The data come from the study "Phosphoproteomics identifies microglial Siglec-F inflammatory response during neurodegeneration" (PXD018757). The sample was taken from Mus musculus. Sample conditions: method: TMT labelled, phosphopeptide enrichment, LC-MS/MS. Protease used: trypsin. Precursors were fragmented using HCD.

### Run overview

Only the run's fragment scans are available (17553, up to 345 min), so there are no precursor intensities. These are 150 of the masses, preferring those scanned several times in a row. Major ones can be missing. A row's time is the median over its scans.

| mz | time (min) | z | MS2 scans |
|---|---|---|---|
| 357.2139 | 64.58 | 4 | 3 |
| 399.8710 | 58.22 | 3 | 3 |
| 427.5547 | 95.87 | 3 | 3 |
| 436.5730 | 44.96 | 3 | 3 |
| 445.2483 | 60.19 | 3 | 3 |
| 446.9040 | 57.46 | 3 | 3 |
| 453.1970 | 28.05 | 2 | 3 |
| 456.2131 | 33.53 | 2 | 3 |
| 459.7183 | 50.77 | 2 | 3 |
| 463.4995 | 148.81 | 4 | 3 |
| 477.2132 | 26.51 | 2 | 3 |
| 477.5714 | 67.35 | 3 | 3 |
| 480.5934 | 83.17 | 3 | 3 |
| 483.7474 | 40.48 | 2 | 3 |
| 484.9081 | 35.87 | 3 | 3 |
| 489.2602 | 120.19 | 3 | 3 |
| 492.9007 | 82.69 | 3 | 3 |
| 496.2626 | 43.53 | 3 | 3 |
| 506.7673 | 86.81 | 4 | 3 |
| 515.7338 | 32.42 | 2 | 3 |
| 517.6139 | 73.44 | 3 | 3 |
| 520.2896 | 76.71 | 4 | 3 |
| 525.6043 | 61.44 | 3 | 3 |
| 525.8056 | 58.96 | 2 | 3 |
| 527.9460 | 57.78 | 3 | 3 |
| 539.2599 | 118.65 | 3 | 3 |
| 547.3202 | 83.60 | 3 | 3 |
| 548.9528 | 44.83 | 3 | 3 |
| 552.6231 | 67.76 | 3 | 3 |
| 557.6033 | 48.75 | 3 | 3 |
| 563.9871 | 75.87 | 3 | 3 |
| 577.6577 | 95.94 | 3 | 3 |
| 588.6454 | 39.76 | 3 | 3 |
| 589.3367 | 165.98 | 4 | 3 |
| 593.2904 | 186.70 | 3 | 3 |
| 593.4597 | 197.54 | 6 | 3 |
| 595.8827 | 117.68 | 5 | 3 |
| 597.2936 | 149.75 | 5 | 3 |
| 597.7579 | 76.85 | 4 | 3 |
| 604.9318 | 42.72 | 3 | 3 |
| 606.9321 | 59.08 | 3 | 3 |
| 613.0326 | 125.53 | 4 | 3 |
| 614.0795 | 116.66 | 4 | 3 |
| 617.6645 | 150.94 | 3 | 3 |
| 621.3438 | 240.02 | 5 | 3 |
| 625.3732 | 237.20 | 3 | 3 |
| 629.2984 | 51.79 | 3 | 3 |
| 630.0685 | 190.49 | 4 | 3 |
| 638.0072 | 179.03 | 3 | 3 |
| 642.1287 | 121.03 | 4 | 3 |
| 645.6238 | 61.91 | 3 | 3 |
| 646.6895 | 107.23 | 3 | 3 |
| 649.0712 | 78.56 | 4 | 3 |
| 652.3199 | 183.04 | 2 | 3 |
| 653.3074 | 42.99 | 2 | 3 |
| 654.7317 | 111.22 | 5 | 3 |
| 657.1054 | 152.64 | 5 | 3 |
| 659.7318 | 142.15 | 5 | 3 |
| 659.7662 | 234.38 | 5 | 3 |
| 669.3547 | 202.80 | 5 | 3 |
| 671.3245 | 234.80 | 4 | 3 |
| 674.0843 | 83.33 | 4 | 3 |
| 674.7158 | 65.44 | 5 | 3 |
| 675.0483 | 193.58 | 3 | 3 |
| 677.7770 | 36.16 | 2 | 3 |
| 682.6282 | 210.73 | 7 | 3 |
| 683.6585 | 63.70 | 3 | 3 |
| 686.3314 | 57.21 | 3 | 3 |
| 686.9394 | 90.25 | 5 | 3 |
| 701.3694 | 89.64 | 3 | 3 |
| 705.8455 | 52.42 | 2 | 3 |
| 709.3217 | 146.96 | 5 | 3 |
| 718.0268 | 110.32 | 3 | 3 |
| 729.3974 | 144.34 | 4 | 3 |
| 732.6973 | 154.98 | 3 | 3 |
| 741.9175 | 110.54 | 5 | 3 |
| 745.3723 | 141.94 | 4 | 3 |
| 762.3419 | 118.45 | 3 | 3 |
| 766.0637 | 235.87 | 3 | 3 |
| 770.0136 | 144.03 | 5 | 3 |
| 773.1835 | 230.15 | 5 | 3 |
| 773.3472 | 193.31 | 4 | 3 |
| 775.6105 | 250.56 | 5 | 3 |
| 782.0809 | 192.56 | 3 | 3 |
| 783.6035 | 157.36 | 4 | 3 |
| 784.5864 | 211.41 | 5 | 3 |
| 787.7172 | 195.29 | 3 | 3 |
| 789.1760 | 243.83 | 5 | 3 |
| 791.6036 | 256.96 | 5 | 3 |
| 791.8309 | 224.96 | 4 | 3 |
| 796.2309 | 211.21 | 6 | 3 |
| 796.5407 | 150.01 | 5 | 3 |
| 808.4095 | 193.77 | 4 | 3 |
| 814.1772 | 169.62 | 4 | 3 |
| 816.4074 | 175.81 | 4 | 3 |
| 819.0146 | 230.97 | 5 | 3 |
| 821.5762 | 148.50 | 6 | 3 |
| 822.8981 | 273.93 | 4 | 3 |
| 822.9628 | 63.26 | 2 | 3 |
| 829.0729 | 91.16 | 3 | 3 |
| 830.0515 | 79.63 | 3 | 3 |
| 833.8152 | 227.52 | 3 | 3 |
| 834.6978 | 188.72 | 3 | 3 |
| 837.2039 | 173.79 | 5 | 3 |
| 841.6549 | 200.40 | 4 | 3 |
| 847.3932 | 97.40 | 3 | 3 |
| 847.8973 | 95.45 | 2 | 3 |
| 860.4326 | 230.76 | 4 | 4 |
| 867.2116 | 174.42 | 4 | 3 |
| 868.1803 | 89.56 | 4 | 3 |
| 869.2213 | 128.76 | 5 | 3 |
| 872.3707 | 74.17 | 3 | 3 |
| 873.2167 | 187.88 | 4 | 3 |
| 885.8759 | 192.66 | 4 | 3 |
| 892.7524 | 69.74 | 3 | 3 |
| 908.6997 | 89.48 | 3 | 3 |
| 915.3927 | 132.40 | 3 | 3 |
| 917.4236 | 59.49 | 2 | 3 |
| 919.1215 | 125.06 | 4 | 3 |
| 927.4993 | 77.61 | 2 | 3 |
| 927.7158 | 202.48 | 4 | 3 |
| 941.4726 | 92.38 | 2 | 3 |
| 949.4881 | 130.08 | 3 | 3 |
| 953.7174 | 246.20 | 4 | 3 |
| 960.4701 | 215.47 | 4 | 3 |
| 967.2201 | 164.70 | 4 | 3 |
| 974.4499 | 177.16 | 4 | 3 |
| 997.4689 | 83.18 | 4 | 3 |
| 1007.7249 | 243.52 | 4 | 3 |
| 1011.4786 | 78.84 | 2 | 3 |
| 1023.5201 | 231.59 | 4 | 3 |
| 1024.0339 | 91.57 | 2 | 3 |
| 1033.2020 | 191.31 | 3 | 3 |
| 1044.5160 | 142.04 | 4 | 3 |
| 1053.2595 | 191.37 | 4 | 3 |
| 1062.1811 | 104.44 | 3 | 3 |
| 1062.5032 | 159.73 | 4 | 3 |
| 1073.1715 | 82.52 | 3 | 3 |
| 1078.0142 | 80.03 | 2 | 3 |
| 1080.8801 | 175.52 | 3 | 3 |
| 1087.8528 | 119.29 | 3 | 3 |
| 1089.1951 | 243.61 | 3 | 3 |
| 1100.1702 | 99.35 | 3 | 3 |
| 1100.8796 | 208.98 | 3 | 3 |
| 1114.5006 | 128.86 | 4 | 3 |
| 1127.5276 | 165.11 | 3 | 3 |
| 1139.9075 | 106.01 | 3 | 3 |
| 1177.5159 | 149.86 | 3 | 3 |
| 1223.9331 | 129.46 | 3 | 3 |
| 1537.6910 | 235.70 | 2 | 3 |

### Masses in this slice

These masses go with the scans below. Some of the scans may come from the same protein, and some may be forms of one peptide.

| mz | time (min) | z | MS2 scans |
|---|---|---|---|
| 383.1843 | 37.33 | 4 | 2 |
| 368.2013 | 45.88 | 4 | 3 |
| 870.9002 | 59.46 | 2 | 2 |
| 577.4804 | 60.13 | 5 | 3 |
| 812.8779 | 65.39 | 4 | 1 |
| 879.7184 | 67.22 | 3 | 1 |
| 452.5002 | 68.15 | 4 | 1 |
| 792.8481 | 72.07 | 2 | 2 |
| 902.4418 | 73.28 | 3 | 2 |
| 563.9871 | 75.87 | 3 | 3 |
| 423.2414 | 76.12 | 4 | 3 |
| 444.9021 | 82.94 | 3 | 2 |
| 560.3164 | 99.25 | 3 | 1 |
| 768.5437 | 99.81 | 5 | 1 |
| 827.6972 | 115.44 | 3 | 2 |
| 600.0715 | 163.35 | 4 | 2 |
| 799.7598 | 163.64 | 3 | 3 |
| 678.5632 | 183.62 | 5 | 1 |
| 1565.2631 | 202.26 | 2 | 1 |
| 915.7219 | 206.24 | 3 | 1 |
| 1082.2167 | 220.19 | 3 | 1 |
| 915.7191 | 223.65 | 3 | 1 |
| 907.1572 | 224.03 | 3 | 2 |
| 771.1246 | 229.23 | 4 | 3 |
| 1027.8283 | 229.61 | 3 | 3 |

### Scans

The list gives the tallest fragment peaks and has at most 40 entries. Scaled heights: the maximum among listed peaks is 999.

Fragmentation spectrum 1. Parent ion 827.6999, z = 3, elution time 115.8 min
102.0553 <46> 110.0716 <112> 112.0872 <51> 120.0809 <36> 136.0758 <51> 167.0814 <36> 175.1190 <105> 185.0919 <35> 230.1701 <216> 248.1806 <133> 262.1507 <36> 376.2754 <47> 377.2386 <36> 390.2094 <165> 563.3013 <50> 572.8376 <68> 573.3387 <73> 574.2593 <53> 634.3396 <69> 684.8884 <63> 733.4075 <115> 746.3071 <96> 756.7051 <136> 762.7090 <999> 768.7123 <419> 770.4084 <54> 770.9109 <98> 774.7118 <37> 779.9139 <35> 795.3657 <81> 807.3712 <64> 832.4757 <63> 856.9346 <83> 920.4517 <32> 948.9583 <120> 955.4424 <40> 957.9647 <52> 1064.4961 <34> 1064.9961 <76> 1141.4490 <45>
Proposed peptide: [TMT6plex]-FGEAVVVGRPGS[Phospho]GDGDS[Phospho]DQSR, 0.99
Protein: Voltage-dependent R-type calcium channel subunit alpha-1E (Cacna1e, Q61290)
Peak identities: tag ion 230.1701 | y3+ 390.2094 | b5+ 733.4075 | y1+ 175.1190 | b14-H3PO4++ iso1 770.9109 | y7-H3PO4+ 746.3071 | b9++ iso1 573.3387 | b4+ 634.3396 | b9++ 572.8376 | b6+ 832.4757 | b14-H3PO4++ 770.4084 | y5-H3PO4+ 574.2593 | imm. R-NH3 112.0872 | b3+ 563.3013 | imm. E 102.0553 | y2+ 262.1507 | b1+ 377.2386 | imm. F 120.0809

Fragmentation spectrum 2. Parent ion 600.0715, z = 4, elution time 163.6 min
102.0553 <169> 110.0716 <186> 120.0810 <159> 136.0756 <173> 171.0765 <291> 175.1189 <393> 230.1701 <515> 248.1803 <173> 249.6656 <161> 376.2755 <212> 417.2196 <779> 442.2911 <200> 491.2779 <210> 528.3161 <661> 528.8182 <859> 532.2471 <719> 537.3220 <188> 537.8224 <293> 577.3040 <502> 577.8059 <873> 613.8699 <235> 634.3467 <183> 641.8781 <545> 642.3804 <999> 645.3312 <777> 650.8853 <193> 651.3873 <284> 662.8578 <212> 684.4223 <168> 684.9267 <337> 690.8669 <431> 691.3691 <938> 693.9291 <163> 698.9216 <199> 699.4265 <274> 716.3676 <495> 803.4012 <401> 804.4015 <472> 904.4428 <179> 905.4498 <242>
Proposed peptide: [TMT6plex]-GGS[Phospho]LK[TMT6plex]GDIGGLTSALDNQR, 0.99
Protein: Voltage-dependent R-type calcium channel subunit alpha-1E (Cacna1e, Q61290)
Peak identities: b7-H3PO4++ iso1 528.8182 | y3+ 417.2196 | y5+ 645.3312 | y4+ 532.2471 | b7-H3PO4++ 528.3161 | b10-H3PO4++ 641.8781 | tag ion 230.1701 | b7++ 577.3040 | y6+ 716.3676 | b10++ 690.8669 | y7+ 803.4012 | y1+ 175.1189 | b5++ 491.2779 | b5-H3PO4++ 442.2911 | y8+ 904.4428

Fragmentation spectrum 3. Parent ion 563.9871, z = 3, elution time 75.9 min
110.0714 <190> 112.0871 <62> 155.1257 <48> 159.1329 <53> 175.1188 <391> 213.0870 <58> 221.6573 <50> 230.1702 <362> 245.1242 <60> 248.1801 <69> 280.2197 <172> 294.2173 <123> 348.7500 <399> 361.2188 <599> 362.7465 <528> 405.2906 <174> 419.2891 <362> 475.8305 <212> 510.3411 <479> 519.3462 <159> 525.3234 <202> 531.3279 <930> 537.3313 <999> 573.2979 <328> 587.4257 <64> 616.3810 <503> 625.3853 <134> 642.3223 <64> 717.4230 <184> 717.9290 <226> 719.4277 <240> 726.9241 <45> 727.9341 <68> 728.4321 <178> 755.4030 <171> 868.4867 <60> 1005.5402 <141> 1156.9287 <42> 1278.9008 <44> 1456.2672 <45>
Proposed peptide: [TMT6plex]-K[TMT6plex]HLLS[Phospho]PDVSR, 0.99
Protein: Voltage-dependent R-type calcium channel subunit alpha-1E (Cacna1e, Q61290)
Peak identities: p-H3PO4+++ 531.3279 | y3+ 361.2188 | b2++ 362.7465 | b7-H3PO4++ 616.3810 | b5-H3PO4++ 510.3411 | y1+ 175.1188 | tag ion 230.1702 | b3++ 419.2891 | y5+ 573.2979 | b4++ 475.8305 | imm. H 110.0714 | y7-H3PO4+ 755.4030 | y9-H3PO4+ 1005.5402 | b1++ 294.2173 | y6-H3PO4+ 642.3223 | b1+ 587.4257 | imm. R-NH3 112.0871 | y2-NH3+ 245.1242 | y8-H3PO4+ 868.4867 | int PD 213.0870

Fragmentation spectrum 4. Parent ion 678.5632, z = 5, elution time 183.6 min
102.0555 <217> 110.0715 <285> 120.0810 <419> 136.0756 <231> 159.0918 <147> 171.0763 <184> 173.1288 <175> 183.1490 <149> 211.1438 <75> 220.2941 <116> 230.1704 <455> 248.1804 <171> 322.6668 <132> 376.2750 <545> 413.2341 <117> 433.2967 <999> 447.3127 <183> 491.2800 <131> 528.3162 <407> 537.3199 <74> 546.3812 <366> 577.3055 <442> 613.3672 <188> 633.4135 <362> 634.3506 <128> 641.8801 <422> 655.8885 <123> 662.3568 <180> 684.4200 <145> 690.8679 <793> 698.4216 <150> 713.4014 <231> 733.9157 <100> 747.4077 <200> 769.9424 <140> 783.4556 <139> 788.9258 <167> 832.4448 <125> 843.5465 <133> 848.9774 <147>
Compared with scan 2, this peptide measures about 991.52 Da heavier. Recurring here: that scan's b5++, b7++ and b10++.
Proposed peptide: [TMT6plex]-GGS[Phospho]LK[TMT6plex]GDIGGLTSALDNQRS[Phospho]PLSLGK[TMT6plex], 0.98
Protein: Voltage-dependent R-type calcium channel subunit alpha-1E (Cacna1e, Q61290)
Peak identities: y2+ 433.2967 | b10++ 690.8679 | y1+ 376.2750 | tag ion 230.1704 | b7++ 577.3055 | b10-H3PO4++ 641.8801 | b7-H3PO4++ 528.3162 | y3+ 546.3812 | y4+ 633.4135 | y11-H3PO4++ 713.4014 | b11++ 747.4077 | b9-H3PO4++ 613.3672 | b9++ 662.3568 | b12-H2O++ 788.9258 | b11-H3PO4++ 698.4216 | int PL-CO 183.1490 | y14-H3PO4++ 848.9774 | y12-H3PO4++ 769.9424 | y6+ 843.5465 | b5++ 491.2800 | b13-H2O++ 832.4448 | y10-H3PO4++ 655.8885 | b3-H3PO4+ 413.2341 | int PL 211.1438

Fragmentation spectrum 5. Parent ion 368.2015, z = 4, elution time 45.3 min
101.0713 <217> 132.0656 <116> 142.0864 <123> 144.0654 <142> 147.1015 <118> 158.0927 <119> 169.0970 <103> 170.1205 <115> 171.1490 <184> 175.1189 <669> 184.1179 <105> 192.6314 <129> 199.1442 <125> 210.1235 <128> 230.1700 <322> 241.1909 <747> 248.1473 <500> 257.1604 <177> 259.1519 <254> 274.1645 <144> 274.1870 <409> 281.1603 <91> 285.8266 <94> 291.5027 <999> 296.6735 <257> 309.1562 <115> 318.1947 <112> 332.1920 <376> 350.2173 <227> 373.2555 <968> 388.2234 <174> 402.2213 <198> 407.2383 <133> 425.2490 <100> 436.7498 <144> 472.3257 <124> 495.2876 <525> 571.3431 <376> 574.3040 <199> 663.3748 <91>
Proposed peptide: [TMT6plex]-HQPAAS[Phospho]PVVVR, 0.99
Protein: Myelin-associated oligodendrocyte basic protein (Mobp, Q9D2P8)
Peak identities: y3+ 373.2555 | y1+ 175.1189 | b2+ 495.2876 | b2++ 248.1473 | y2+ 274.1870 | b4++ 332.1920 | tag ion 230.1700 | b3++ 296.6735 | imm. Q 101.0713 | b6-H3PO4++ 402.2213 | int VV-CO 171.1490 | y2-NH3+ 257.1604 | int VV 199.1442 | y4+ 472.3257 | y1-NH3+ 158.0927 | b1++ 184.1179 | int PA 169.0970 | b4+ 663.3748

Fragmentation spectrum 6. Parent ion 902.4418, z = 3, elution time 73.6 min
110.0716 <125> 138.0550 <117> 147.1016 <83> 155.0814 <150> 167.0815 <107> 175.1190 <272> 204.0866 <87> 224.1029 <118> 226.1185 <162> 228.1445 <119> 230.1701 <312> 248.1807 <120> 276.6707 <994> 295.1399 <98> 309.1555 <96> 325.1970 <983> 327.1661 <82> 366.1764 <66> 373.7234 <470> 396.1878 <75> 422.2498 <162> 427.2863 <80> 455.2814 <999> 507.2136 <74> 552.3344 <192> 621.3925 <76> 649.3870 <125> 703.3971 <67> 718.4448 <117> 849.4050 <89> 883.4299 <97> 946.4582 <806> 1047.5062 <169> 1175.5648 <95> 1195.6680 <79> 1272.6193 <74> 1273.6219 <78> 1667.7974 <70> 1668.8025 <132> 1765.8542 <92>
Proposed peptide: [TMT6plex]-PQPPPPPPSAAS[Phospho]PGATPGSATASAER, 0.90
Peak identities: b2+ 455.2814 | y10+ 946.4582 | tag ion 230.1701 | y1+ 175.1190 | b3+ 552.3344 | y11+ 1047.5062 | int PGA 226.1185 | y19-H3PO4+ iso1 1668.8025 | b4+ 649.3870 | y13+ 1175.5648 | y9+ 849.4050 | int PSAA 327.1661 | a2+ 427.2863 | b10+ 1195.6680 | y14+ iso1 1273.6219 | a4+ 621.3925 | y14+ 1272.6193 | y19-H3PO4+ 1667.7974

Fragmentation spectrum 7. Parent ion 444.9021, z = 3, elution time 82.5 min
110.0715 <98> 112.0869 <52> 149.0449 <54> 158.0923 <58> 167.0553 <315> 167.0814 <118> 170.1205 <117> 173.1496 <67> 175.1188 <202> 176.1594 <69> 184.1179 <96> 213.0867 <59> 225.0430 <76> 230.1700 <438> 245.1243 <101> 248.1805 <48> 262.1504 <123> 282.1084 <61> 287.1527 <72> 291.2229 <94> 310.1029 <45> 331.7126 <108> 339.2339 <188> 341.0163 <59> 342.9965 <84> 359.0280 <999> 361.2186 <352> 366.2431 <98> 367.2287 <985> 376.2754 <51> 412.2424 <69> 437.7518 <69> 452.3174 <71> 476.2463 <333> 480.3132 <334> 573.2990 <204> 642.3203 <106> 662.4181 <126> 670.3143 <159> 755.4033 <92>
Against scan 3, this peptide measures about 357.26 Da lighter. Shared peaks include scan 3's y1+, y3+ and y5+. Shifted by that mass, divided by the ion's charge: that scan's b2++ to 184.1179 (b1++ here).
Proposed peptide: [TMT6plex]-HLLS[Phospho]PDVSR, 0.99
Protein: Voltage-dependent R-type calcium channel subunit alpha-1E (Cacna1e, Q61290)
Peak identities: b1+ 367.2287 | tag ion 230.1700 | y3+ 361.2186 | b2+ 480.3132 | y4+ 476.2463 | y5+ 573.2990 | y1+ 175.1188 | a1+ 339.2339 | b4-H3PO4+ 662.4181 | y2+ 262.1504 | b4-H3PO4++ 331.7126 | y6-H3PO4+ 642.3203 | y2-NH3+ 245.1243 | imm. H 110.0715 | b1++ 184.1179 | y7-H3PO4+ 755.4033 | y5++ 287.1527 | a2+ 452.3174 | p-H3PO4+++ 412.2424 | b6-H3PO4++ 437.7518 | int PD 213.0867 | y1-NH3+ 158.0923 | imm. R-NH3 112.0869

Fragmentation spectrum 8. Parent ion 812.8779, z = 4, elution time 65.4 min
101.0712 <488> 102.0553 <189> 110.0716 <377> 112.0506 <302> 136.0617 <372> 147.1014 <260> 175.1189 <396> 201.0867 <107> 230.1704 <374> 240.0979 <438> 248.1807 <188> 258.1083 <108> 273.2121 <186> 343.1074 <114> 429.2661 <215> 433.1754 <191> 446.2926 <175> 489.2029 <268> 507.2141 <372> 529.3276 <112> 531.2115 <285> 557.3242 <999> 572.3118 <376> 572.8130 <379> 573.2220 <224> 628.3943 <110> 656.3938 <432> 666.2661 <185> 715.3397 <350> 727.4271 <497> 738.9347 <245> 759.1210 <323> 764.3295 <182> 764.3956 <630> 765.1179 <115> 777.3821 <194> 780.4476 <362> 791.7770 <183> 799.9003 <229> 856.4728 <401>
Proposed peptide: [TMT6plex]-AQQVAEQQSQQEQGGT[Phospho]PPAPHS[Phospho]PFRR, 0.60 or [TMT6plex]-AQQVAEQQS[Phospho]QQEQGGTPPAPHS[Phospho]PFRR, 0.30
The site of the modification is ambiguous.
Protein: Rho GTPase-activating protein 33 (Arhgap33, Q80YF9)
Peak identities (best match): b3+ 557.3242 | b5+ 727.4271 | imm. Q 101.0712 | b4+ 656.3938 | b6+ 856.4728 | y1+ 175.1189 | y10-H3PO4++ iso1 572.8130 | imm. H 110.0716 | y10-H3PO4++ 572.3118 | tag ion 230.1704 | b2+ 429.2661 | imm. E 102.0553 | a1+ 273.2121 | a3+ 529.3276 | a4+ 628.3943

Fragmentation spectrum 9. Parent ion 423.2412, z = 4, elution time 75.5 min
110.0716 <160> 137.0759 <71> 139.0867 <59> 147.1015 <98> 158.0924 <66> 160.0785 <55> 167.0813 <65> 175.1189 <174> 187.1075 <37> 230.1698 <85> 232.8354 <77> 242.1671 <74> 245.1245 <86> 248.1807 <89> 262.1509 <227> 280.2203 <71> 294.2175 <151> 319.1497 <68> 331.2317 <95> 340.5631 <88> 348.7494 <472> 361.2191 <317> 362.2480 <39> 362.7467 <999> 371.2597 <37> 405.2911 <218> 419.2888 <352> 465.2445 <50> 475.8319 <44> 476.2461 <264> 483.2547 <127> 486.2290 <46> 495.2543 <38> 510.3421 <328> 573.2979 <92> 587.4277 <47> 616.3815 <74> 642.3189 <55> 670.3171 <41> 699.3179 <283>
The same neutral mass as scan 3, at another charge and at about the same time. The peaks in common include that scan's b1+, b1++, b2++, b3++, b4++, y1+, y3+ and y5+.
Proposed peptide: [TMT6plex]-K[TMT6plex]HLLS[Phospho]PDVSR, 0.99
Protein: Voltage-dependent R-type calcium channel subunit alpha-1E (Cacna1e, Q61290)
Peak identities: b2++ 362.7467 | b3++ 419.2888 | b5-H3PO4++ 510.3421 | y3+ 361.2191 | y4+ 476.2461 | y2+ 262.1509 | y1+ 175.1189 | imm. H 110.0716 | b1++ 294.2175 | y5+ 573.2979 | y2-NH3+ 245.1245 | tag ion 230.1698 | b7-H3PO4++ 616.3815 | b2+++ 242.1671 | y1-NH3+ 158.0924 | y6-H3PO4+ 642.3189 | b1+ 587.4277 | b4++ 475.8319 | int VS 187.1075

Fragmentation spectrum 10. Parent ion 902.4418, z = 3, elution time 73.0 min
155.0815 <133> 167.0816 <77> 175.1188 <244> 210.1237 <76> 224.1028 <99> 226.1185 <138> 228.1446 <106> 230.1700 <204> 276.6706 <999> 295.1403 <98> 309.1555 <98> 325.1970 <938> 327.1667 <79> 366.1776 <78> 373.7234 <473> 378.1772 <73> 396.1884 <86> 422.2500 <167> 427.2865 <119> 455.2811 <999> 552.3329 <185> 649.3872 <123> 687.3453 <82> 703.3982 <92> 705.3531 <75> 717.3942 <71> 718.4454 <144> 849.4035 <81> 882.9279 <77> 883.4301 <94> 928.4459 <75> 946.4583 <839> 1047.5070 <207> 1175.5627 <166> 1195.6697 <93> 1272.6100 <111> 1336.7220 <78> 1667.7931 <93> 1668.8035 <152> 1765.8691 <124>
The same precursor as scan 6. The peaks in common include scan 6's b4+, b10+, y1+, y9+, y10+, y11+, y13+ and y14+.
Proposed peptide: [TMT6plex]-PQPPPPPPSAAS[Phospho]PGATPGSATASAER, 0.90
Peak identities: b2+ 455.2811 | y10+ 946.4583 | y1+ 175.1188 | y11+ 1047.5070 | tag ion 230.1700 | b3+ 552.3329 | y13+ 1175.5627 | y19-H3PO4+ iso1 1668.8035 | int QP 226.1185 | int PG 155.0815 | b4+ 649.3872 | a2+ 427.2865 | y14+ 1272.6100 | y20-H3PO4++ iso1 883.4301 | b10+ 1195.6697 | y19-H3PO4+ 1667.7931 | y7-H2O+ 687.3453 | y9+ 849.4035 | int PSAA 327.1667 | y20-H3PO4++ 882.9279 | y10-H2O+ 928.4459 | y7+ 705.3531

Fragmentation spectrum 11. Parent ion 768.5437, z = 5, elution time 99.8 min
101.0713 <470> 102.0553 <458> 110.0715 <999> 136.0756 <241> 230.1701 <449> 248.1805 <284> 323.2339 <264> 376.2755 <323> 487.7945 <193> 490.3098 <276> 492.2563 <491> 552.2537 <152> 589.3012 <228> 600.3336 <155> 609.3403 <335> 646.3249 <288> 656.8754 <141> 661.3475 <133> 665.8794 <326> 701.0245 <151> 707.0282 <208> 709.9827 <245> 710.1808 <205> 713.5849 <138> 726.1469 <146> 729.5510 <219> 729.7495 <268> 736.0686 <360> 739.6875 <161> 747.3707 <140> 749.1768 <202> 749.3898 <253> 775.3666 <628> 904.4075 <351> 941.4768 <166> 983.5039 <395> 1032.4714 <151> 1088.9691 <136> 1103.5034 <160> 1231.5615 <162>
Proposed peptide: [TMT6plex]-ETEGEEQAQYMHVGS[Phospho]C[Carbamidomethyl]QHLS[Phospho]SSAEELRK[TMT6plex], 0.30 or [TMT6plex]-ETEGEEQAQYMHVGS[Phospho]C[Carbamidomethyl]QHLSSS[Phospho]AEELRK[TMT6plex], 0.20 or [TMT6plex]-ETEGEEQAQYMHVGS[Phospho]C[Carbamidomethyl]QHLSS[Phospho]SAEELRK[TMT6plex], 0.20 or [TMT6plex]-ETEGEEQAQY[Phospho]MHVGSC[Carbamidomethyl]QHLS[Phospho]SSAEELRK[TMT6plex], 0.05 or something unlisted, 0.25
The site of the modification is ambiguous.
Protein: Potassium voltage-gated channel subfamily A member 3 (Kcna3, P16390), if the peptide is right
Peak identities (best match): imm. H 110.0715 | b5+ 775.3666 | imm. Q 101.0713 | imm. E 102.0553 | tag ion 230.1701 | b6+ 904.4075 | y9-H3PO4++ 609.3403 | y10-H3PO4++ 665.8794 | y1+ 376.2755 | b4+ 646.3249 | y3++ 323.2339 | imm. Y 136.0756 | b3+ 589.3012 | y6++ 487.7945 | b9+ 1231.5615 | b8+ 1103.5034 | b7+ 1032.4714 | a5+ 747.3707

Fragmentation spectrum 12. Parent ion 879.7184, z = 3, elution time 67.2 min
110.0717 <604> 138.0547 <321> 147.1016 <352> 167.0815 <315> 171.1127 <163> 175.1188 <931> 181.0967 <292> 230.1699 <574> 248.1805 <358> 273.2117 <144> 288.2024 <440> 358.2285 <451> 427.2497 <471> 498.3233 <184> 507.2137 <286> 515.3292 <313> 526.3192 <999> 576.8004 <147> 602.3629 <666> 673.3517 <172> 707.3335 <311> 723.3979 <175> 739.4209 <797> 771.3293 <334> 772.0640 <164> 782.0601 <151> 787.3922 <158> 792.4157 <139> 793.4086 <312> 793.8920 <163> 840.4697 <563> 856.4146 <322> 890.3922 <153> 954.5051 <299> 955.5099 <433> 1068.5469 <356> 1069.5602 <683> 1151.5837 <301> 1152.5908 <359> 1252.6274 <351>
Proposed peptide: none found

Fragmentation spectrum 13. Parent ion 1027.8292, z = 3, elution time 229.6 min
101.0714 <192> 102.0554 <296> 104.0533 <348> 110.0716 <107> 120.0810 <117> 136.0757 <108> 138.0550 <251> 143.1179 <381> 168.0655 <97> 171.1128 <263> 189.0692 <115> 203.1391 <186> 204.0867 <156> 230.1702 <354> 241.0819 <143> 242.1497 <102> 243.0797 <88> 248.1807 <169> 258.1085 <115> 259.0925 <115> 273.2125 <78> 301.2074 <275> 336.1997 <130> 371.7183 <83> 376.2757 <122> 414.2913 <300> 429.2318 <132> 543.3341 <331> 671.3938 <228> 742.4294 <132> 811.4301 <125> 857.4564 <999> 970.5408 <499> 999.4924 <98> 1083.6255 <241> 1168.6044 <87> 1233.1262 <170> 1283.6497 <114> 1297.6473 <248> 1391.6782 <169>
Proposed peptide: [TMT6plex]-AIEQADLLQEEDES[Phospho]PRSVLEEMGLA, 0.55 or [TMT6plex]-AIEQADLLQEEDESPRS[Phospho]VLEEMGLA, 0.35
The site of the modification is ambiguous.
Protein: AP-1 complex subunit sigma-1A (Ap1s1, P61967)
Peak identities (best match): b6+ 857.4564 | b7+ 970.5408 | int GL-CO 143.1179 | tag ion 230.1702 | imm. M 104.0533 | b3+ 543.3341 | b2+ 414.2913 | imm. E 102.0554 | b1+ 301.2074 | int GL 171.1128 | b8+ 1083.6255 | b4+ 671.3938 | imm. Q 101.0714 | y2+ 203.1391 | int EE-H2O 241.0819 | int SVLE 429.2318 | b5+ 742.4294 | int MG 189.0692 | int EE 259.0925 | int EQ 258.1085 | y3-H2O+ 242.1497 | a1+ 273.2125

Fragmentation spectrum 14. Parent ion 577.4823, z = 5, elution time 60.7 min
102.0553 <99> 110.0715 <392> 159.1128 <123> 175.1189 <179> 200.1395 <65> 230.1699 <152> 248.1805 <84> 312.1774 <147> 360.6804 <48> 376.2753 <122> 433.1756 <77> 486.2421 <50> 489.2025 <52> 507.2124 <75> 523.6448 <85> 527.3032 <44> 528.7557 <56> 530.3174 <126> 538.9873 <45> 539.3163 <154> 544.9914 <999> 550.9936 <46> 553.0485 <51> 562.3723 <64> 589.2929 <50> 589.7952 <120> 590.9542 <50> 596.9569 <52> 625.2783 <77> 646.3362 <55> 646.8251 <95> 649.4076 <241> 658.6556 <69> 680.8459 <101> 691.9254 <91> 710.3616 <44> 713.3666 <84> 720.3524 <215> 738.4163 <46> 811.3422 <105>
Proposed peptide: [TMT6plex]-S[Phospho]LDEGVSVEGEK[TMT6plex]EHEPHSSHR, 0.90
Protein: Voltage-dependent R-type calcium channel subunit alpha-1E (Cacna1e, Q61290)
Peak identities: imm. H 110.0715 | y6+ 720.3524 | y1+ 175.1189 | tag ion 230.1699 | y2+ 312.1774 | b5+ 811.3422 | imm. E 102.0553 | b5-H3PO4+ 713.3666 | b3+ 625.2783 | y15+++ 658.6556 | y4+ 486.2421 | y6++ 360.6804 | b3-H3PO4+ 527.3032

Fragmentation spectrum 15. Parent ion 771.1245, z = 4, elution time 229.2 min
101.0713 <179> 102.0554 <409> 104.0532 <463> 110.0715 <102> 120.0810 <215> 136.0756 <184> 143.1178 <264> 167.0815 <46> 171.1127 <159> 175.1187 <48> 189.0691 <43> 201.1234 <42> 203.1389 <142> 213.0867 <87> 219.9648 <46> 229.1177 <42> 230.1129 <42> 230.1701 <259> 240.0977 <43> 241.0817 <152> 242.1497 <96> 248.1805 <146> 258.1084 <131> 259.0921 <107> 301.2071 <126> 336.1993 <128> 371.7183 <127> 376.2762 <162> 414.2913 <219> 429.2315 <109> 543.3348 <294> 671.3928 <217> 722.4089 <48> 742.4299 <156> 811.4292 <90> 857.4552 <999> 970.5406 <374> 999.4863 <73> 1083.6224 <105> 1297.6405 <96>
Proposed peptide: [TMT6plex]-AIEQADLLQEEDES[Phospho]PRSVLEEMGLA, 0.65 or [TMT6plex]-AIEQADLLQEEDESPRS[Phospho]VLEEMGLA, 0.25
The site of the modification is ambiguous.
Protein: AP-1 complex subunit sigma-1A (Ap1s1, P61967)
Peak identities (best match): b6+ 857.4552 | imm. M 104.0532 | imm. E 102.0554 | b7+ 970.5406 | b3+ 543.3348 | int GL-CO 143.1178 | tag ion 230.1701 | b2+ 414.2913 | b4+ 671.3928 | imm. Q 101.0713 | int GL 171.1127 | b5+ 742.4299 | int EE-H2O 241.0817 | y2+ 203.1389 | int EQ 258.1084 | b1+ 301.2071 | int SVLE 429.2315 | int EE 259.0921 | b8+ 1083.6224 | y3-H2O+ 242.1497 | int MG 189.0691 | int EQ-H2O 240.0977 | int DL-CO 201.1234 | int EQ-CO 230.1129 | int DL 229.1177

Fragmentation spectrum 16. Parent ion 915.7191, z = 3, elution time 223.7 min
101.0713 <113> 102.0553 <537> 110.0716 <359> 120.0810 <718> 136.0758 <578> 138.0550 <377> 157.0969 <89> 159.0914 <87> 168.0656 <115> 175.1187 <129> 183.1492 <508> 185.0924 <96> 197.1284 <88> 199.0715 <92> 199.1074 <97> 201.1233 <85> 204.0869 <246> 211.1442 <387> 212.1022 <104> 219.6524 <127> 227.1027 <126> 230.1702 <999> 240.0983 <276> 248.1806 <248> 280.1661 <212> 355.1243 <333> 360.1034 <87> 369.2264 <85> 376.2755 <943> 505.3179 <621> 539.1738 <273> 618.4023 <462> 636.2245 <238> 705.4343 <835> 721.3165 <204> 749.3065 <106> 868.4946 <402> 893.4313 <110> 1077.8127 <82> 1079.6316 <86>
Proposed peptide: [Acetyl]-AS[Phospho]GDDS[Phospho]PIFEDDESPLYSLEK[TMT6plex], 0.45 or [Acetyl]-AS[Phospho]GDDSPIFEDDES[Phospho]PLYSLEK[TMT6plex], 0.30 or [Acetyl]-ASGDDS[Phospho]PIFEDDES[Phospho]PLYSLEK[TMT6plex], 0.15
The site of the modification is ambiguous.
Protein: Fas apoptotic inhibitory molecule 1 (Faim, D3Z3C1)
Peak identities (best match): tag ion 230.1702 | y1+ 376.2755 | y4+ 705.4343 | imm. F 120.0810 | y2+ 505.3179 | imm. Y 136.0758 | imm. E 102.0553 | int PI-CO 183.1492 | y3+ 618.4023 | y5+ 868.4946 | int PI 211.1442 | b4-H3PO4+ 355.1243 | b3-H3PO4+ 240.0983 | int SP 185.0924 | int SP-CO 157.0969 | int EDD 360.1034 | int SL 201.1233

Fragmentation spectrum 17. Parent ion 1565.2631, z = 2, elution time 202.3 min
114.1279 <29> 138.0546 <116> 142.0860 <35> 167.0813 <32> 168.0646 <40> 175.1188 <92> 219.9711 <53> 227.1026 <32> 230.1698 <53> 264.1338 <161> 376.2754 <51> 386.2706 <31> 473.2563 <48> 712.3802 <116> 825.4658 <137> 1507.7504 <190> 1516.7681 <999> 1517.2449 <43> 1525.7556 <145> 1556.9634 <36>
Proposed peptide: no peptide assigned

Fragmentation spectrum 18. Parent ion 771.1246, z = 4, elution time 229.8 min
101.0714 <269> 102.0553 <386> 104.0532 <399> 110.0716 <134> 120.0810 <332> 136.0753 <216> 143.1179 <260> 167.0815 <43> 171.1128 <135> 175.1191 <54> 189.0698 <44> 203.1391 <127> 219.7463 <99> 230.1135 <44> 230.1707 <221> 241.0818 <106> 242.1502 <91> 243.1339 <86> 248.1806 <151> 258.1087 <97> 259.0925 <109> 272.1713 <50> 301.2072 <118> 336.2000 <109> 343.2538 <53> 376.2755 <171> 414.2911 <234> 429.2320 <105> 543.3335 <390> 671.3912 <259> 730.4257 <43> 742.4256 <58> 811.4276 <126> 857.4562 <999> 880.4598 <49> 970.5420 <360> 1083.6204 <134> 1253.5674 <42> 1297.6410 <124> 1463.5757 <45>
Proposed peptide: [TMT6plex]-AIEQADLLQEEDES[Phospho]PRSVLEEMGLA, 0.65 or [TMT6plex]-AIEQADLLQEEDESPRS[Phospho]VLEEMGLA, 0.25
The site of the modification is ambiguous.
Protein: AP-1 complex subunit sigma-1A (Ap1s1, P61967)
Peak identities (best match): b6+ 857.4562 | imm. M 104.0532 | b3+ 543.3335 | imm. E 102.0553 | b7+ 970.5420 | imm. Q 101.0714 | int GL-CO 143.1179 | b4+ 671.3912 | b2+ 414.2911 | tag ion 230.1707 | int GL 171.1128 | b8+ 1083.6204 | y2+ 203.1391 | b1+ 301.2072 | int EE 259.0925 | int EE-H2O 241.0818 | int SVLE 429.2320 | int EQ 258.1087 | y3-H2O+ 242.1502 | int IE 243.1339 | b5+ 742.4256 | int EQ-CO 230.1135 | int MG 189.0698

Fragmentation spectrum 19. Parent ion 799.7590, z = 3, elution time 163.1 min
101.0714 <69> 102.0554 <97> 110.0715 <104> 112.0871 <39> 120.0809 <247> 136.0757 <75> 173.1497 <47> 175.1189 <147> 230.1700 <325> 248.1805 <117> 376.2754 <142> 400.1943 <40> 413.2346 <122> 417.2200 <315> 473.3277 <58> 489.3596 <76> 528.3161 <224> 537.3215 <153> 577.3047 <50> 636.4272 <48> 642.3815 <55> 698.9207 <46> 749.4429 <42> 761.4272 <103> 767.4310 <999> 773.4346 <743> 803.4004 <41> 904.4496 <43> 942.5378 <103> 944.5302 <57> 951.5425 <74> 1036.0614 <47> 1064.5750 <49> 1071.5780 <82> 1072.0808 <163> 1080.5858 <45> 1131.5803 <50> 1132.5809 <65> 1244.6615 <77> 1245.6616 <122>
The same neutral mass as scan 2, in a different charge state. Shared peaks include scan 2's b7++, y1+, y3+, y7+ and y8+.
Proposed peptide: [TMT6plex]-GGS[Phospho]LK[TMT6plex]GDIGGLTSALDNQR, 0.90
Protein: Voltage-dependent R-type calcium channel subunit alpha-1E (Cacna1e, Q61290)
Peak identities: tag ion 230.1700 | y3+ 417.2200 | b7-H3PO4++ 528.3161 | y1+ 175.1189 | b3-H3PO4+ 413.2346 | y12+ 1244.6615 | imm. Q 101.0714 | y11+ iso1 1132.5809 | b7++ 577.3047 | y11+ 1131.5803 | y8+ 904.4496 | y7+ 803.4004 | y3-NH3+ 400.1943 | imm. R-NH3 112.0871

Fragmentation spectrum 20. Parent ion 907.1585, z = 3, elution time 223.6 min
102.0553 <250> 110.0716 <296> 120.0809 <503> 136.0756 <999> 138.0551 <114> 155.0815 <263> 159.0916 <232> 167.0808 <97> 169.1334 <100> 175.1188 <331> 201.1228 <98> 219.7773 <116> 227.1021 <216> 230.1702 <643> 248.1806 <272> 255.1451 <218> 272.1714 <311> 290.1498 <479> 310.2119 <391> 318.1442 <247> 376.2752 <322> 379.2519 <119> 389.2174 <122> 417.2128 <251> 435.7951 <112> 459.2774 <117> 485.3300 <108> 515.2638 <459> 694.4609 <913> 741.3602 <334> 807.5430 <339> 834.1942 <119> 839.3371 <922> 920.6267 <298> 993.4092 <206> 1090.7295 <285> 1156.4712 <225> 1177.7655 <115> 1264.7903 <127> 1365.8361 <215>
Proposed peptide: [TMT6plex]-SES[Phospho]PEPGYVVTSSGLLLPVLLPR, 0.95
Protein: Alsin (Als2, Q920R0)
Peak identities: imm. Y 136.0756 | b5+ 839.3371 | y6+ 694.4609 | tag ion 230.1702 | b3-H3PO4+ 515.2638 | int LPV 310.2119 | y7+ 807.5430 | b5-H3PO4+ 741.3602 | y1+ 175.1188 | y2+ 272.1714 | y8+ 920.6267 | y10+ 1090.7295 | int PG 155.0815 | int PGYV 417.2128 | imm. E 102.0553 | int PGY 318.1442 | b8+ 1156.4712 | y2-NH3+ 255.1451 | int PE 227.1021 | y13+ 1365.8361 | b7+ 993.4092 | y12+ 1264.7903 | y11+ 1177.7655 | int VT 201.1228

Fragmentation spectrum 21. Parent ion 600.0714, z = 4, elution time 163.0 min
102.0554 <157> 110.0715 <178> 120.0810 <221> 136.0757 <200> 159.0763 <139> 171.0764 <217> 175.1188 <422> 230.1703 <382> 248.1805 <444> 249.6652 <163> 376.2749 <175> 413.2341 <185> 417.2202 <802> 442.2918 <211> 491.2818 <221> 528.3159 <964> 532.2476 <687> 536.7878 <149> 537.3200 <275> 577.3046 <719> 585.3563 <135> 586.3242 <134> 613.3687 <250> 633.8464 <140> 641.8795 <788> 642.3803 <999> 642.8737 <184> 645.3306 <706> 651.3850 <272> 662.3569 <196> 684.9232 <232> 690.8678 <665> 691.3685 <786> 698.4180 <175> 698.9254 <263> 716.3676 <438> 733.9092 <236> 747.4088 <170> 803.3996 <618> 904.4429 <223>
Same precursor as scan 2. Shared peaks include scan 2's b10++, y1+, y3+, y4+, y5+, y6+, y7+ and y8+.
Proposed peptide: [TMT6plex]-GGS[Phospho]LK[TMT6plex]GDIGGLTSALDNQR, 0.99
Protein: Voltage-dependent R-type calcium channel subunit alpha-1E (Cacna1e, Q61290)
Peak identities: b10-H3PO4++ iso1 642.3803 | b7-H3PO4++ 528.3159 | y3+ 417.2202 | b10-H3PO4++ 641.8795 | b10++ iso1 691.3685 | b7++ 577.3046 | y5+ 645.3306 | y4+ 532.2476 | b10++ 690.8678 | y7+ 803.3996 | y6+ 716.3676 | y1+ 175.1188 | tag ion 230.1703 | b11-H3PO4++ iso1 698.9254 | b9-H3PO4++ 613.3687 | y8+ 904.4429 | b5++ 491.2818 | b5-H3PO4++ 442.2918 | b9++ 662.3569 | b3-H3PO4+ 413.2341 | b11-H3PO4++ 698.4180 | b11++ 747.4088 | b8++ 633.8464 | int SA 159.0763

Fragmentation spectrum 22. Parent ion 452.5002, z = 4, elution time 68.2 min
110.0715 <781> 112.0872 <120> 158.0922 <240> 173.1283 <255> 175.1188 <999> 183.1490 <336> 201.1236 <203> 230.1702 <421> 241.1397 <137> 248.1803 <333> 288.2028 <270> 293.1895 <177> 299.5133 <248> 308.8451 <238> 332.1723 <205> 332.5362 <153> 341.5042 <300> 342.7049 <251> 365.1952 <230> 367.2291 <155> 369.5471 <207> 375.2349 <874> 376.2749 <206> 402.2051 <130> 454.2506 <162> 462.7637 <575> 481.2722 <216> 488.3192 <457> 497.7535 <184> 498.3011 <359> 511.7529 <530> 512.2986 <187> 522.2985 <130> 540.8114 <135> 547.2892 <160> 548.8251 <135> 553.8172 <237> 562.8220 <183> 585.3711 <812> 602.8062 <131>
Proposed peptide: [TMT6plex]-RS[Phospho]SRPEVTPISLR, 0.50 or [TMT6plex]-RSS[Phospho]RPEVTPISLR, 0.50
The site of the modification is ambiguous.
Protein: GAS2-like protein 1 (Gas2l1, Q8JZP9)
Peak identities (best match): y1+ 175.1188 | y3+ 375.2349 | y5+ 585.3711 | b6-H3PO4++ 462.7637 | b6++ 511.7529 | y4+ 488.3192 | tag ion 230.1702 | b6+++ 341.5042 | y2+ 288.2028 | int VT-CO 173.1283 | y1-NH3+ 158.0922 | int VT 201.1236 | b7-H3PO4++ 512.2986 | b8-H3PO4++ 562.8220 | y5++ 293.1895 | b8-H2O++ 602.8062 | imm. R-NH3 112.0872

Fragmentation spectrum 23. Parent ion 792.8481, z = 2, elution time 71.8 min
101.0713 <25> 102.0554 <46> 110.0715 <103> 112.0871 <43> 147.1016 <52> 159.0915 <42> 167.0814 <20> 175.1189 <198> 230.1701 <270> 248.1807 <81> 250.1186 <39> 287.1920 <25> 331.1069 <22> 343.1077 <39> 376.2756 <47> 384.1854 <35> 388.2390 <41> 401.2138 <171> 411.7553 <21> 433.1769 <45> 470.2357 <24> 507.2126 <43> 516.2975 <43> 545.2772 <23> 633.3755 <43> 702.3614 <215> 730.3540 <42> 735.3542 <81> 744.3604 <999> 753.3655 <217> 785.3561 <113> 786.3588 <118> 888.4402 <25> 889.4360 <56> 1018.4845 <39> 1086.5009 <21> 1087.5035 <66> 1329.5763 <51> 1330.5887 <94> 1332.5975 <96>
Proposed peptide: [TMT6plex]-GTQADWES[Phospho]PER, 0.99
Protein: Voltage-dependent R-type calcium channel subunit alpha-1E (Cacna1e, Q61290)
Peak identities: tag ion 230.1701 | b5+ 702.3614 | y1+ 175.1189 | y3+ 401.2138 | y6-H3PO4+ 785.3561 | imm. E 102.0554 | b3+ 516.2975 | imm. R-NH3 112.0871 | imm. W 159.0915 | b2+ 388.2390 | y3-NH3+ 384.1854 | b6+ 888.4402 | b1+ 287.1920 | imm. Q 101.0713 | y4-H3PO4+ 470.2357 | b8-H3PO4+ 1086.5009

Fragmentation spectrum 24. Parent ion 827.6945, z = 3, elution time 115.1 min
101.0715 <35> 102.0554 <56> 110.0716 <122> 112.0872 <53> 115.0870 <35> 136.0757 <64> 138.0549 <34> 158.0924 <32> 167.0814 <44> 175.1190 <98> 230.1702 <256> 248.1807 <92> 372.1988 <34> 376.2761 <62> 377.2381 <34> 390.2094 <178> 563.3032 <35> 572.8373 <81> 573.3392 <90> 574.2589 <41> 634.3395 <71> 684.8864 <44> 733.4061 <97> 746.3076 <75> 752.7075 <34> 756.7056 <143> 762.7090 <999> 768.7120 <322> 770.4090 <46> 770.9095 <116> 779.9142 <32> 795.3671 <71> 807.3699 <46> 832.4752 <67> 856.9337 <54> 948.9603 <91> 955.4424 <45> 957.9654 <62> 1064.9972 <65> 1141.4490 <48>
Same precursor as scan 1. Shared peaks include scan 1's b1+, b3+, b4+, b5+, b6+, b9++, y1+ and y3+.
Proposed peptide: [TMT6plex]-FGEAVVVGRPGS[Phospho]GDGDS[Phospho]DQSR, 0.90 or [TMT6plex]-FGEAVVVGRPGS[Phospho]GDGDSDQS[Phospho]R, 0.05
The site of the modification is ambiguous.
Protein: Voltage-dependent R-type calcium channel subunit alpha-1E (Cacna1e, Q61290)
Peak identities (best match): tag ion 230.1702 | y3+ 390.2094 | y1+ 175.1190 | b5+ 733.4061 | b9++ iso1 573.3392 | b9++ 572.8373 | y7-H3PO4+ 746.3076 | b4+ 634.3395 | b6+ 832.4752 | imm. E 102.0554 | imm. R-NH3 112.0872 | b14-H3PO4++ 770.4090 | y5-H3PO4+ 574.2589 | b3+ 563.3032 | imm. Q 101.0715 | b1+ 377.2381 | y3-H2O+ 372.1988 | y1-NH3+ 158.0924

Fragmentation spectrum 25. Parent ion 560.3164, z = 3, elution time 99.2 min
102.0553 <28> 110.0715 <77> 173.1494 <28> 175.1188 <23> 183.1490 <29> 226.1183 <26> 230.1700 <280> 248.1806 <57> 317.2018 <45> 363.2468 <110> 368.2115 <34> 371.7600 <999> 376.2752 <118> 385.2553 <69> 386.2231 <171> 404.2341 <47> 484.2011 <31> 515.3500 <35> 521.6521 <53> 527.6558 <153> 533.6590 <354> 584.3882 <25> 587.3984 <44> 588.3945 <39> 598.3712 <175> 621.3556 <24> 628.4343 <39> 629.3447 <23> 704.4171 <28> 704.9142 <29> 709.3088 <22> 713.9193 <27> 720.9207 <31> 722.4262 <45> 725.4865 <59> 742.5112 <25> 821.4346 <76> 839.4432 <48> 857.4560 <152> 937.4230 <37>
Proposed peptide: [TMT6plex]-SS[Phospho]PQLDPLRK[TMT6plex], 0.99
Protein: Protein LSM14 homolog A (Lsm14a, Q8K2F8)
Peak identities: y4++ 371.7600 | tag ion 230.1700 | y8++ 598.3712 | b2-H3PO4+ 386.2231 | p-H3PO4+++ 527.6558 | y1+ 376.2752 | y4-NH3++ 363.2468 | y4-NH3+ 725.4865 | b6-H3PO4+ 839.4432 | b1+ 317.2018 | y3-NH3+ 628.4343 | b6+ 937.4230 | y2-NH3+ 515.3500 | b2+ 484.2011 | int PQ 226.1183 | y4+ 742.5112 | b4+ 709.3088

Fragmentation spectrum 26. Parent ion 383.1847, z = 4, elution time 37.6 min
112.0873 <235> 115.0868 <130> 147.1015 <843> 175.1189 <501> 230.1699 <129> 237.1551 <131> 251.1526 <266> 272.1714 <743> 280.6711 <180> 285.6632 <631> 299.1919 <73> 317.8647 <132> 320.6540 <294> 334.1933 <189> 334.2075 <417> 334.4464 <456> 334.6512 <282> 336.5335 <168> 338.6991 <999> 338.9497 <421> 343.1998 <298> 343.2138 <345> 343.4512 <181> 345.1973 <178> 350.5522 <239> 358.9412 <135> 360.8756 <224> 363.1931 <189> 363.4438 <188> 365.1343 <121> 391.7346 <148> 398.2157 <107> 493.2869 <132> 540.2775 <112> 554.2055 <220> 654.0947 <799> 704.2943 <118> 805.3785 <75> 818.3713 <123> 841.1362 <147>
Proposed peptide: [TMT6plex]-DRS[Phospho]PIRGS[Phospho]PR, 0.99
Protein: Nuclear receptor coactivator 5 (Ncoa5, Q91W39)
Peak identities: y2+ 272.1714 | b3-H3PO4++ 285.6632 | y1+ 175.1189 | y6-H3PO4++ 334.2075 | b3++ 334.6512 | b2++ 251.1526 | imm. R-NH3 112.0873 | b4-H3PO4++ 334.1933 | b1+ 345.1973 | tag ion 230.1699 | y4-H3PO4+ 398.2157

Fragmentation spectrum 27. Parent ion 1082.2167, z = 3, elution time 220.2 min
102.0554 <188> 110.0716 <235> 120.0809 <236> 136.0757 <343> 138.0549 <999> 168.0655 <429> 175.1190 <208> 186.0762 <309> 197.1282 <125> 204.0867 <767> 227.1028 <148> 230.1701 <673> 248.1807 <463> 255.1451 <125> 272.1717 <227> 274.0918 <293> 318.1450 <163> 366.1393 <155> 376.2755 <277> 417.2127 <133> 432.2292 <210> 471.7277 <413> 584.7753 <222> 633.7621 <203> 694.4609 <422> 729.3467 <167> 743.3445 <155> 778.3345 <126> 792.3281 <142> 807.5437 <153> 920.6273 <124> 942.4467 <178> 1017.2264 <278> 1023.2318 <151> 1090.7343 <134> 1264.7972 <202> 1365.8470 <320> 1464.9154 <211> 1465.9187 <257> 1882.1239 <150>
Proposed peptide: [TMT6plex]-SDSRS[Phospho]ES[Phospho]PEPGYVVTSSGLLLPVLLPR, 0.40 or [TMT6plex]-SDS[Phospho]RSES[Phospho]PEPGYVVTSSGLLLPVLLPR, 0.40 or [TMT6plex]-SDS[Phospho]RS[Phospho]ESPEPGYVVTSSGLLLPVLLPR, 0.05 or something unlisted, 0.15
The site of the modification is ambiguous.
Protein: Alsin (Als2, Q920R0)
Peak identities (best match): tag ion 230.1701 | y6+ 694.4609 | imm. Y 136.0757 | y13+ 1365.8470 | y14+ iso1 1465.9187 | y2+ 272.1717 | y14+ 1464.9154 | b2+ 432.2292 | y1+ 175.1190 | b9-H3PO4++ 633.7621 | y12+ 1264.7972 | imm. E 102.0554 | int PGY 318.1450 | y7+ 807.5437 | b12-H3PO4++ 792.3281 | y10+ 1090.7343 | int PGYV 417.2127 | y2-NH3+ 255.1451 | y8+ 920.6273

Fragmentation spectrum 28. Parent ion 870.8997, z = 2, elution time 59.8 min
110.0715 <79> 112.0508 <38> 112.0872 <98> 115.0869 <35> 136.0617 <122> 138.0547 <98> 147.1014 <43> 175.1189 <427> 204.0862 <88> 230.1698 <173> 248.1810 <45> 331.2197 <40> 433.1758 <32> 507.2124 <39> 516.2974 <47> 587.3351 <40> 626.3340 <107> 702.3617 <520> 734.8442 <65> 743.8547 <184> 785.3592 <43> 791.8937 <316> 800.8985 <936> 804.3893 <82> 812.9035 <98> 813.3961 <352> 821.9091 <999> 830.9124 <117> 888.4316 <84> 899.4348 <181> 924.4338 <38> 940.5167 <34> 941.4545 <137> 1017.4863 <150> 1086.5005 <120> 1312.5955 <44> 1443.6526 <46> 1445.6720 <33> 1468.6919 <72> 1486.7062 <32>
Compared with scan 23, this peptide measures about 156.10 Da heavier. Shared peaks include scan 23's b3+, b5+ and y1+.
Proposed peptide: [TMT6plex]-GTQADWES[Phospho]PERR, 0.99
Protein: Voltage-dependent R-type calcium channel subunit alpha-1E (Cacna1e, Q61290)
Peak identities: p-H3PO4++ 821.9091 | b5+ 702.3617 | y1+ 175.1189 | tag ion 230.1698 | b7+ 1017.4863 | y7-H3PO4+ 941.4545 | b8-H3PO4+ 1086.5005 | y5-H3PO4+ 626.3340 | imm. R-NH3 112.0872 | b11-H3PO4+ 1468.6919 | b3+ 516.2974 | b10-H3PO4+ 1312.5955 | y2+ 331.2197 | b4+ 587.3351

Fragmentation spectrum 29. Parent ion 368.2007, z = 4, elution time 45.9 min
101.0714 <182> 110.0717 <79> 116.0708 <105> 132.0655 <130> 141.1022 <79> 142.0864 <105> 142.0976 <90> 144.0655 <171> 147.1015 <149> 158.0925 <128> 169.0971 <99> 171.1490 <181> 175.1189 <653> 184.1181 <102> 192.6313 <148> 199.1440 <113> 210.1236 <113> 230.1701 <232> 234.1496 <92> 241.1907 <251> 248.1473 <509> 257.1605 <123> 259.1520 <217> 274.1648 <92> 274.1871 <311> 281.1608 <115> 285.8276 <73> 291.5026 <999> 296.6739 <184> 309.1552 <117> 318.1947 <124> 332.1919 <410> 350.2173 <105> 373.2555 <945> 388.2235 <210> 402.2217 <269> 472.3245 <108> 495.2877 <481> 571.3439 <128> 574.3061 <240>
Same precursor as scan 5. Recurring here: that scan's b2+, b2++, b3++, b4++, y1+, y2+, y3+ and y4+.
Proposed peptide: [TMT6plex]-HQPAAS[Phospho]PVVVR, 0.99
Protein: Myelin-associated oligodendrocyte basic protein (Mobp, Q9D2P8)
Peak identities: y3+ 373.2555 | y1+ 175.1189 | b2++ 248.1473 | b2+ 495.2877 | b4++ 332.1919 | y2+ 274.1871 | b6-H3PO4++ 402.2217 | tag ion 230.1701 | b3++ 296.6739 | imm. Q 101.0714 | int VV-CO 171.1490 | y1-NH3+ 158.0925 | y2-NH3+ 257.1605 | int VV 199.1440 | y4+ 472.3245 | b1++ 184.1181 | int PA 169.0971 | imm. H 110.0717 | int PA-CO 141.1022

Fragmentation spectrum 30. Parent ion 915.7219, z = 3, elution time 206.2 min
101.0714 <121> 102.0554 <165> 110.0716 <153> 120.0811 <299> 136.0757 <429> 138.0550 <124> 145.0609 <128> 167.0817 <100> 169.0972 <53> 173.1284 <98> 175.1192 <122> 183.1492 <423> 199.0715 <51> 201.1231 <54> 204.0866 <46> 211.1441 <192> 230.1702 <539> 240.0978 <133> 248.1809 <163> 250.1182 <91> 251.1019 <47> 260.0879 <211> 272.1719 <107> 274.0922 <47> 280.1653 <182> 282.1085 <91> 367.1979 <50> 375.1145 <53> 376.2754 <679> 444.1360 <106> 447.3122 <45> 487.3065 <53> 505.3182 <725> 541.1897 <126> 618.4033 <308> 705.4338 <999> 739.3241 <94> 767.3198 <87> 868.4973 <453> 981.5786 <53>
Proposed peptide: [Acetyl]-ASGDDS[Phospho]PIFEDDES[Phospho]PLYSLEK[TMT6plex], 0.75 or [Acetyl]-AS[Phospho]GDDSPIFEDDES[Phospho]PLYSLEK[TMT6plex], 0.15 or something unlisted, 0.10
The site of the modification is ambiguous.
Protein: Fas apoptotic inhibitory molecule 1 (Faim, D3Z3C1)
Peak identities (best match): y4+ 705.4338 | y2+ 505.3182 | y1+ 376.2754 | tag ion 230.1702 | y5+ 868.4973 | imm. Y 136.0757 | int PI-CO 183.1492 | y3+ 618.4033 | imm. F 120.0811 | int SGD 260.0879 | int PI 211.1441 | imm. E 102.0554 | b3-H2O+ 240.0978 | int SG 145.0609 | int SL-CO 173.1284 | b8-H3PO4+ 767.3198 | int SL 201.1231 | int SGDD 375.1145 | y2-H2O+ 487.3065 | y6+ 981.5786 | int YS 251.1019

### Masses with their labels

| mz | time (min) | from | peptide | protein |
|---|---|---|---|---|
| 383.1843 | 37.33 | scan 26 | [TMT6plex]-DRS[Phospho]PIRGS[Phospho]PR | Ncoa5 |
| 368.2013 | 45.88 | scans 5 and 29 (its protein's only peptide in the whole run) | [TMT6plex]-HQPAAS[Phospho]PVVVR | Mobp (rests on one peptide) |
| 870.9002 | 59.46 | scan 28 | [TMT6plex]-GTQADWES[Phospho]PERR | Cacna1e |
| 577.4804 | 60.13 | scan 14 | [TMT6plex]-S[Phospho]LDEGVSVEGEK[TMT6plex]EHEPHSSHR | Cacna1e |
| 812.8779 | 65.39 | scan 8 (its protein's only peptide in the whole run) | [TMT6plex]-AQQVAEQQSQQEQGGT[Phospho]PPAPHS[Phospho]PFRR (site uncertain) | Arhgap33 (rests on one peptide) |
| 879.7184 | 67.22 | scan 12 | unknown | - |
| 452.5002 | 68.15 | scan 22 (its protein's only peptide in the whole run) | [TMT6plex]-RS[Phospho]SRPEVTPISLR (site uncertain) | Gas2l1 (rests on one peptide) |
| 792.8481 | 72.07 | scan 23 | [TMT6plex]-GTQADWES[Phospho]PER | Cacna1e |
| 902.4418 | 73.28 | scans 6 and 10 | [TMT6plex]-PQPPPPPPSAAS[Phospho]PGATPGSATASAER | - |
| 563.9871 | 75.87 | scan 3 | [TMT6plex]-K[TMT6plex]HLLS[Phospho]PDVSR | Cacna1e |
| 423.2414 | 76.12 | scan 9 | [TMT6plex]-K[TMT6plex]HLLS[Phospho]PDVSR | Cacna1e |
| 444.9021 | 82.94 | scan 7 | [TMT6plex]-HLLS[Phospho]PDVSR | Cacna1e |
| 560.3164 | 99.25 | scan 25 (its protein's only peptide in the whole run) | [TMT6plex]-SS[Phospho]PQLDPLRK[TMT6plex] | Lsm14a (rests on one peptide) |
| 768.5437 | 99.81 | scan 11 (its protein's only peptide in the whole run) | [TMT6plex]-ETEGEEQAQYMHVGS[Phospho]C[Carbamidomethyl]QHLS[Phospho]SSAEELRK[TMT6plex] (only a guess) | Kcna3, if the peptide is right (rests on one peptide) |
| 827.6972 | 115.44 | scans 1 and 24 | [TMT6plex]-FGEAVVVGRPGS[Phospho]GDGDS[Phospho]DQSR | Cacna1e |
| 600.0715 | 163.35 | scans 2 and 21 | [TMT6plex]-GGS[Phospho]LK[TMT6plex]GDIGGLTSALDNQR | Cacna1e |
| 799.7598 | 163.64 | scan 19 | [TMT6plex]-GGS[Phospho]LK[TMT6plex]GDIGGLTSALDNQR | Cacna1e |
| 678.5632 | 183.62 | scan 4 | [TMT6plex]-GGS[Phospho]LK[TMT6plex]GDIGGLTSALDNQRS[Phospho]PLSLGK[TMT6plex] | Cacna1e |
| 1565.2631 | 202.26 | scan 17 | unknown | - |
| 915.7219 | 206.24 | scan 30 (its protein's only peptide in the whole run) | [Acetyl]-ASGDDS[Phospho]PIFEDDES[Phospho]PLYSLEK[TMT6plex] (site uncertain) | Faim (rests on one peptide) |
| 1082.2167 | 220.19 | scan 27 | [TMT6plex]-SDSRS[Phospho]ES[Phospho]PEPGYVVTSSGLLLPVLLPR (site uncertain) | Als2 |
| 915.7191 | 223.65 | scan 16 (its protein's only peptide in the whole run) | [Acetyl]-AS[Phospho]GDDS[Phospho]PIFEDDESPLYSLEK[TMT6plex] (site uncertain) | Faim (rests on one peptide) |
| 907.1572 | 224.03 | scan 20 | [TMT6plex]-SES[Phospho]PEPGYVVTSSGLLLPVLLPR | Als2 |
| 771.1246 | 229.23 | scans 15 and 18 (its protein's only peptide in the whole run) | [TMT6plex]-AIEQADLLQEEDES[Phospho]PRSVLEEMGLA (site uncertain) | Ap1s1 (rests on one peptide) |
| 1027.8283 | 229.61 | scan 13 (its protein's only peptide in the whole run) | [TMT6plex]-AIEQADLLQEEDES[Phospho]PRSVLEEMGLA (site uncertain) | Ap1s1 (rests on one peptide) |

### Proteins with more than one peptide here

- Scans 1, 2, 3, 4, 7, 9, 14, 19, 21, 23, 24 and 28: 8 peptides of Voltage-dependent R-type calcium channel subunit alpha-1E (Cacna1e, Q61290). These scans cover residues 4-24, 854-879, 948-968, 2050-2059 and 2066-2077 of its 2272 residues.
- Scans 20 and 27: 2 peptides of Alsin (Als2, Q920R0). These scans cover residues 1452-1478 of its 1651 residues.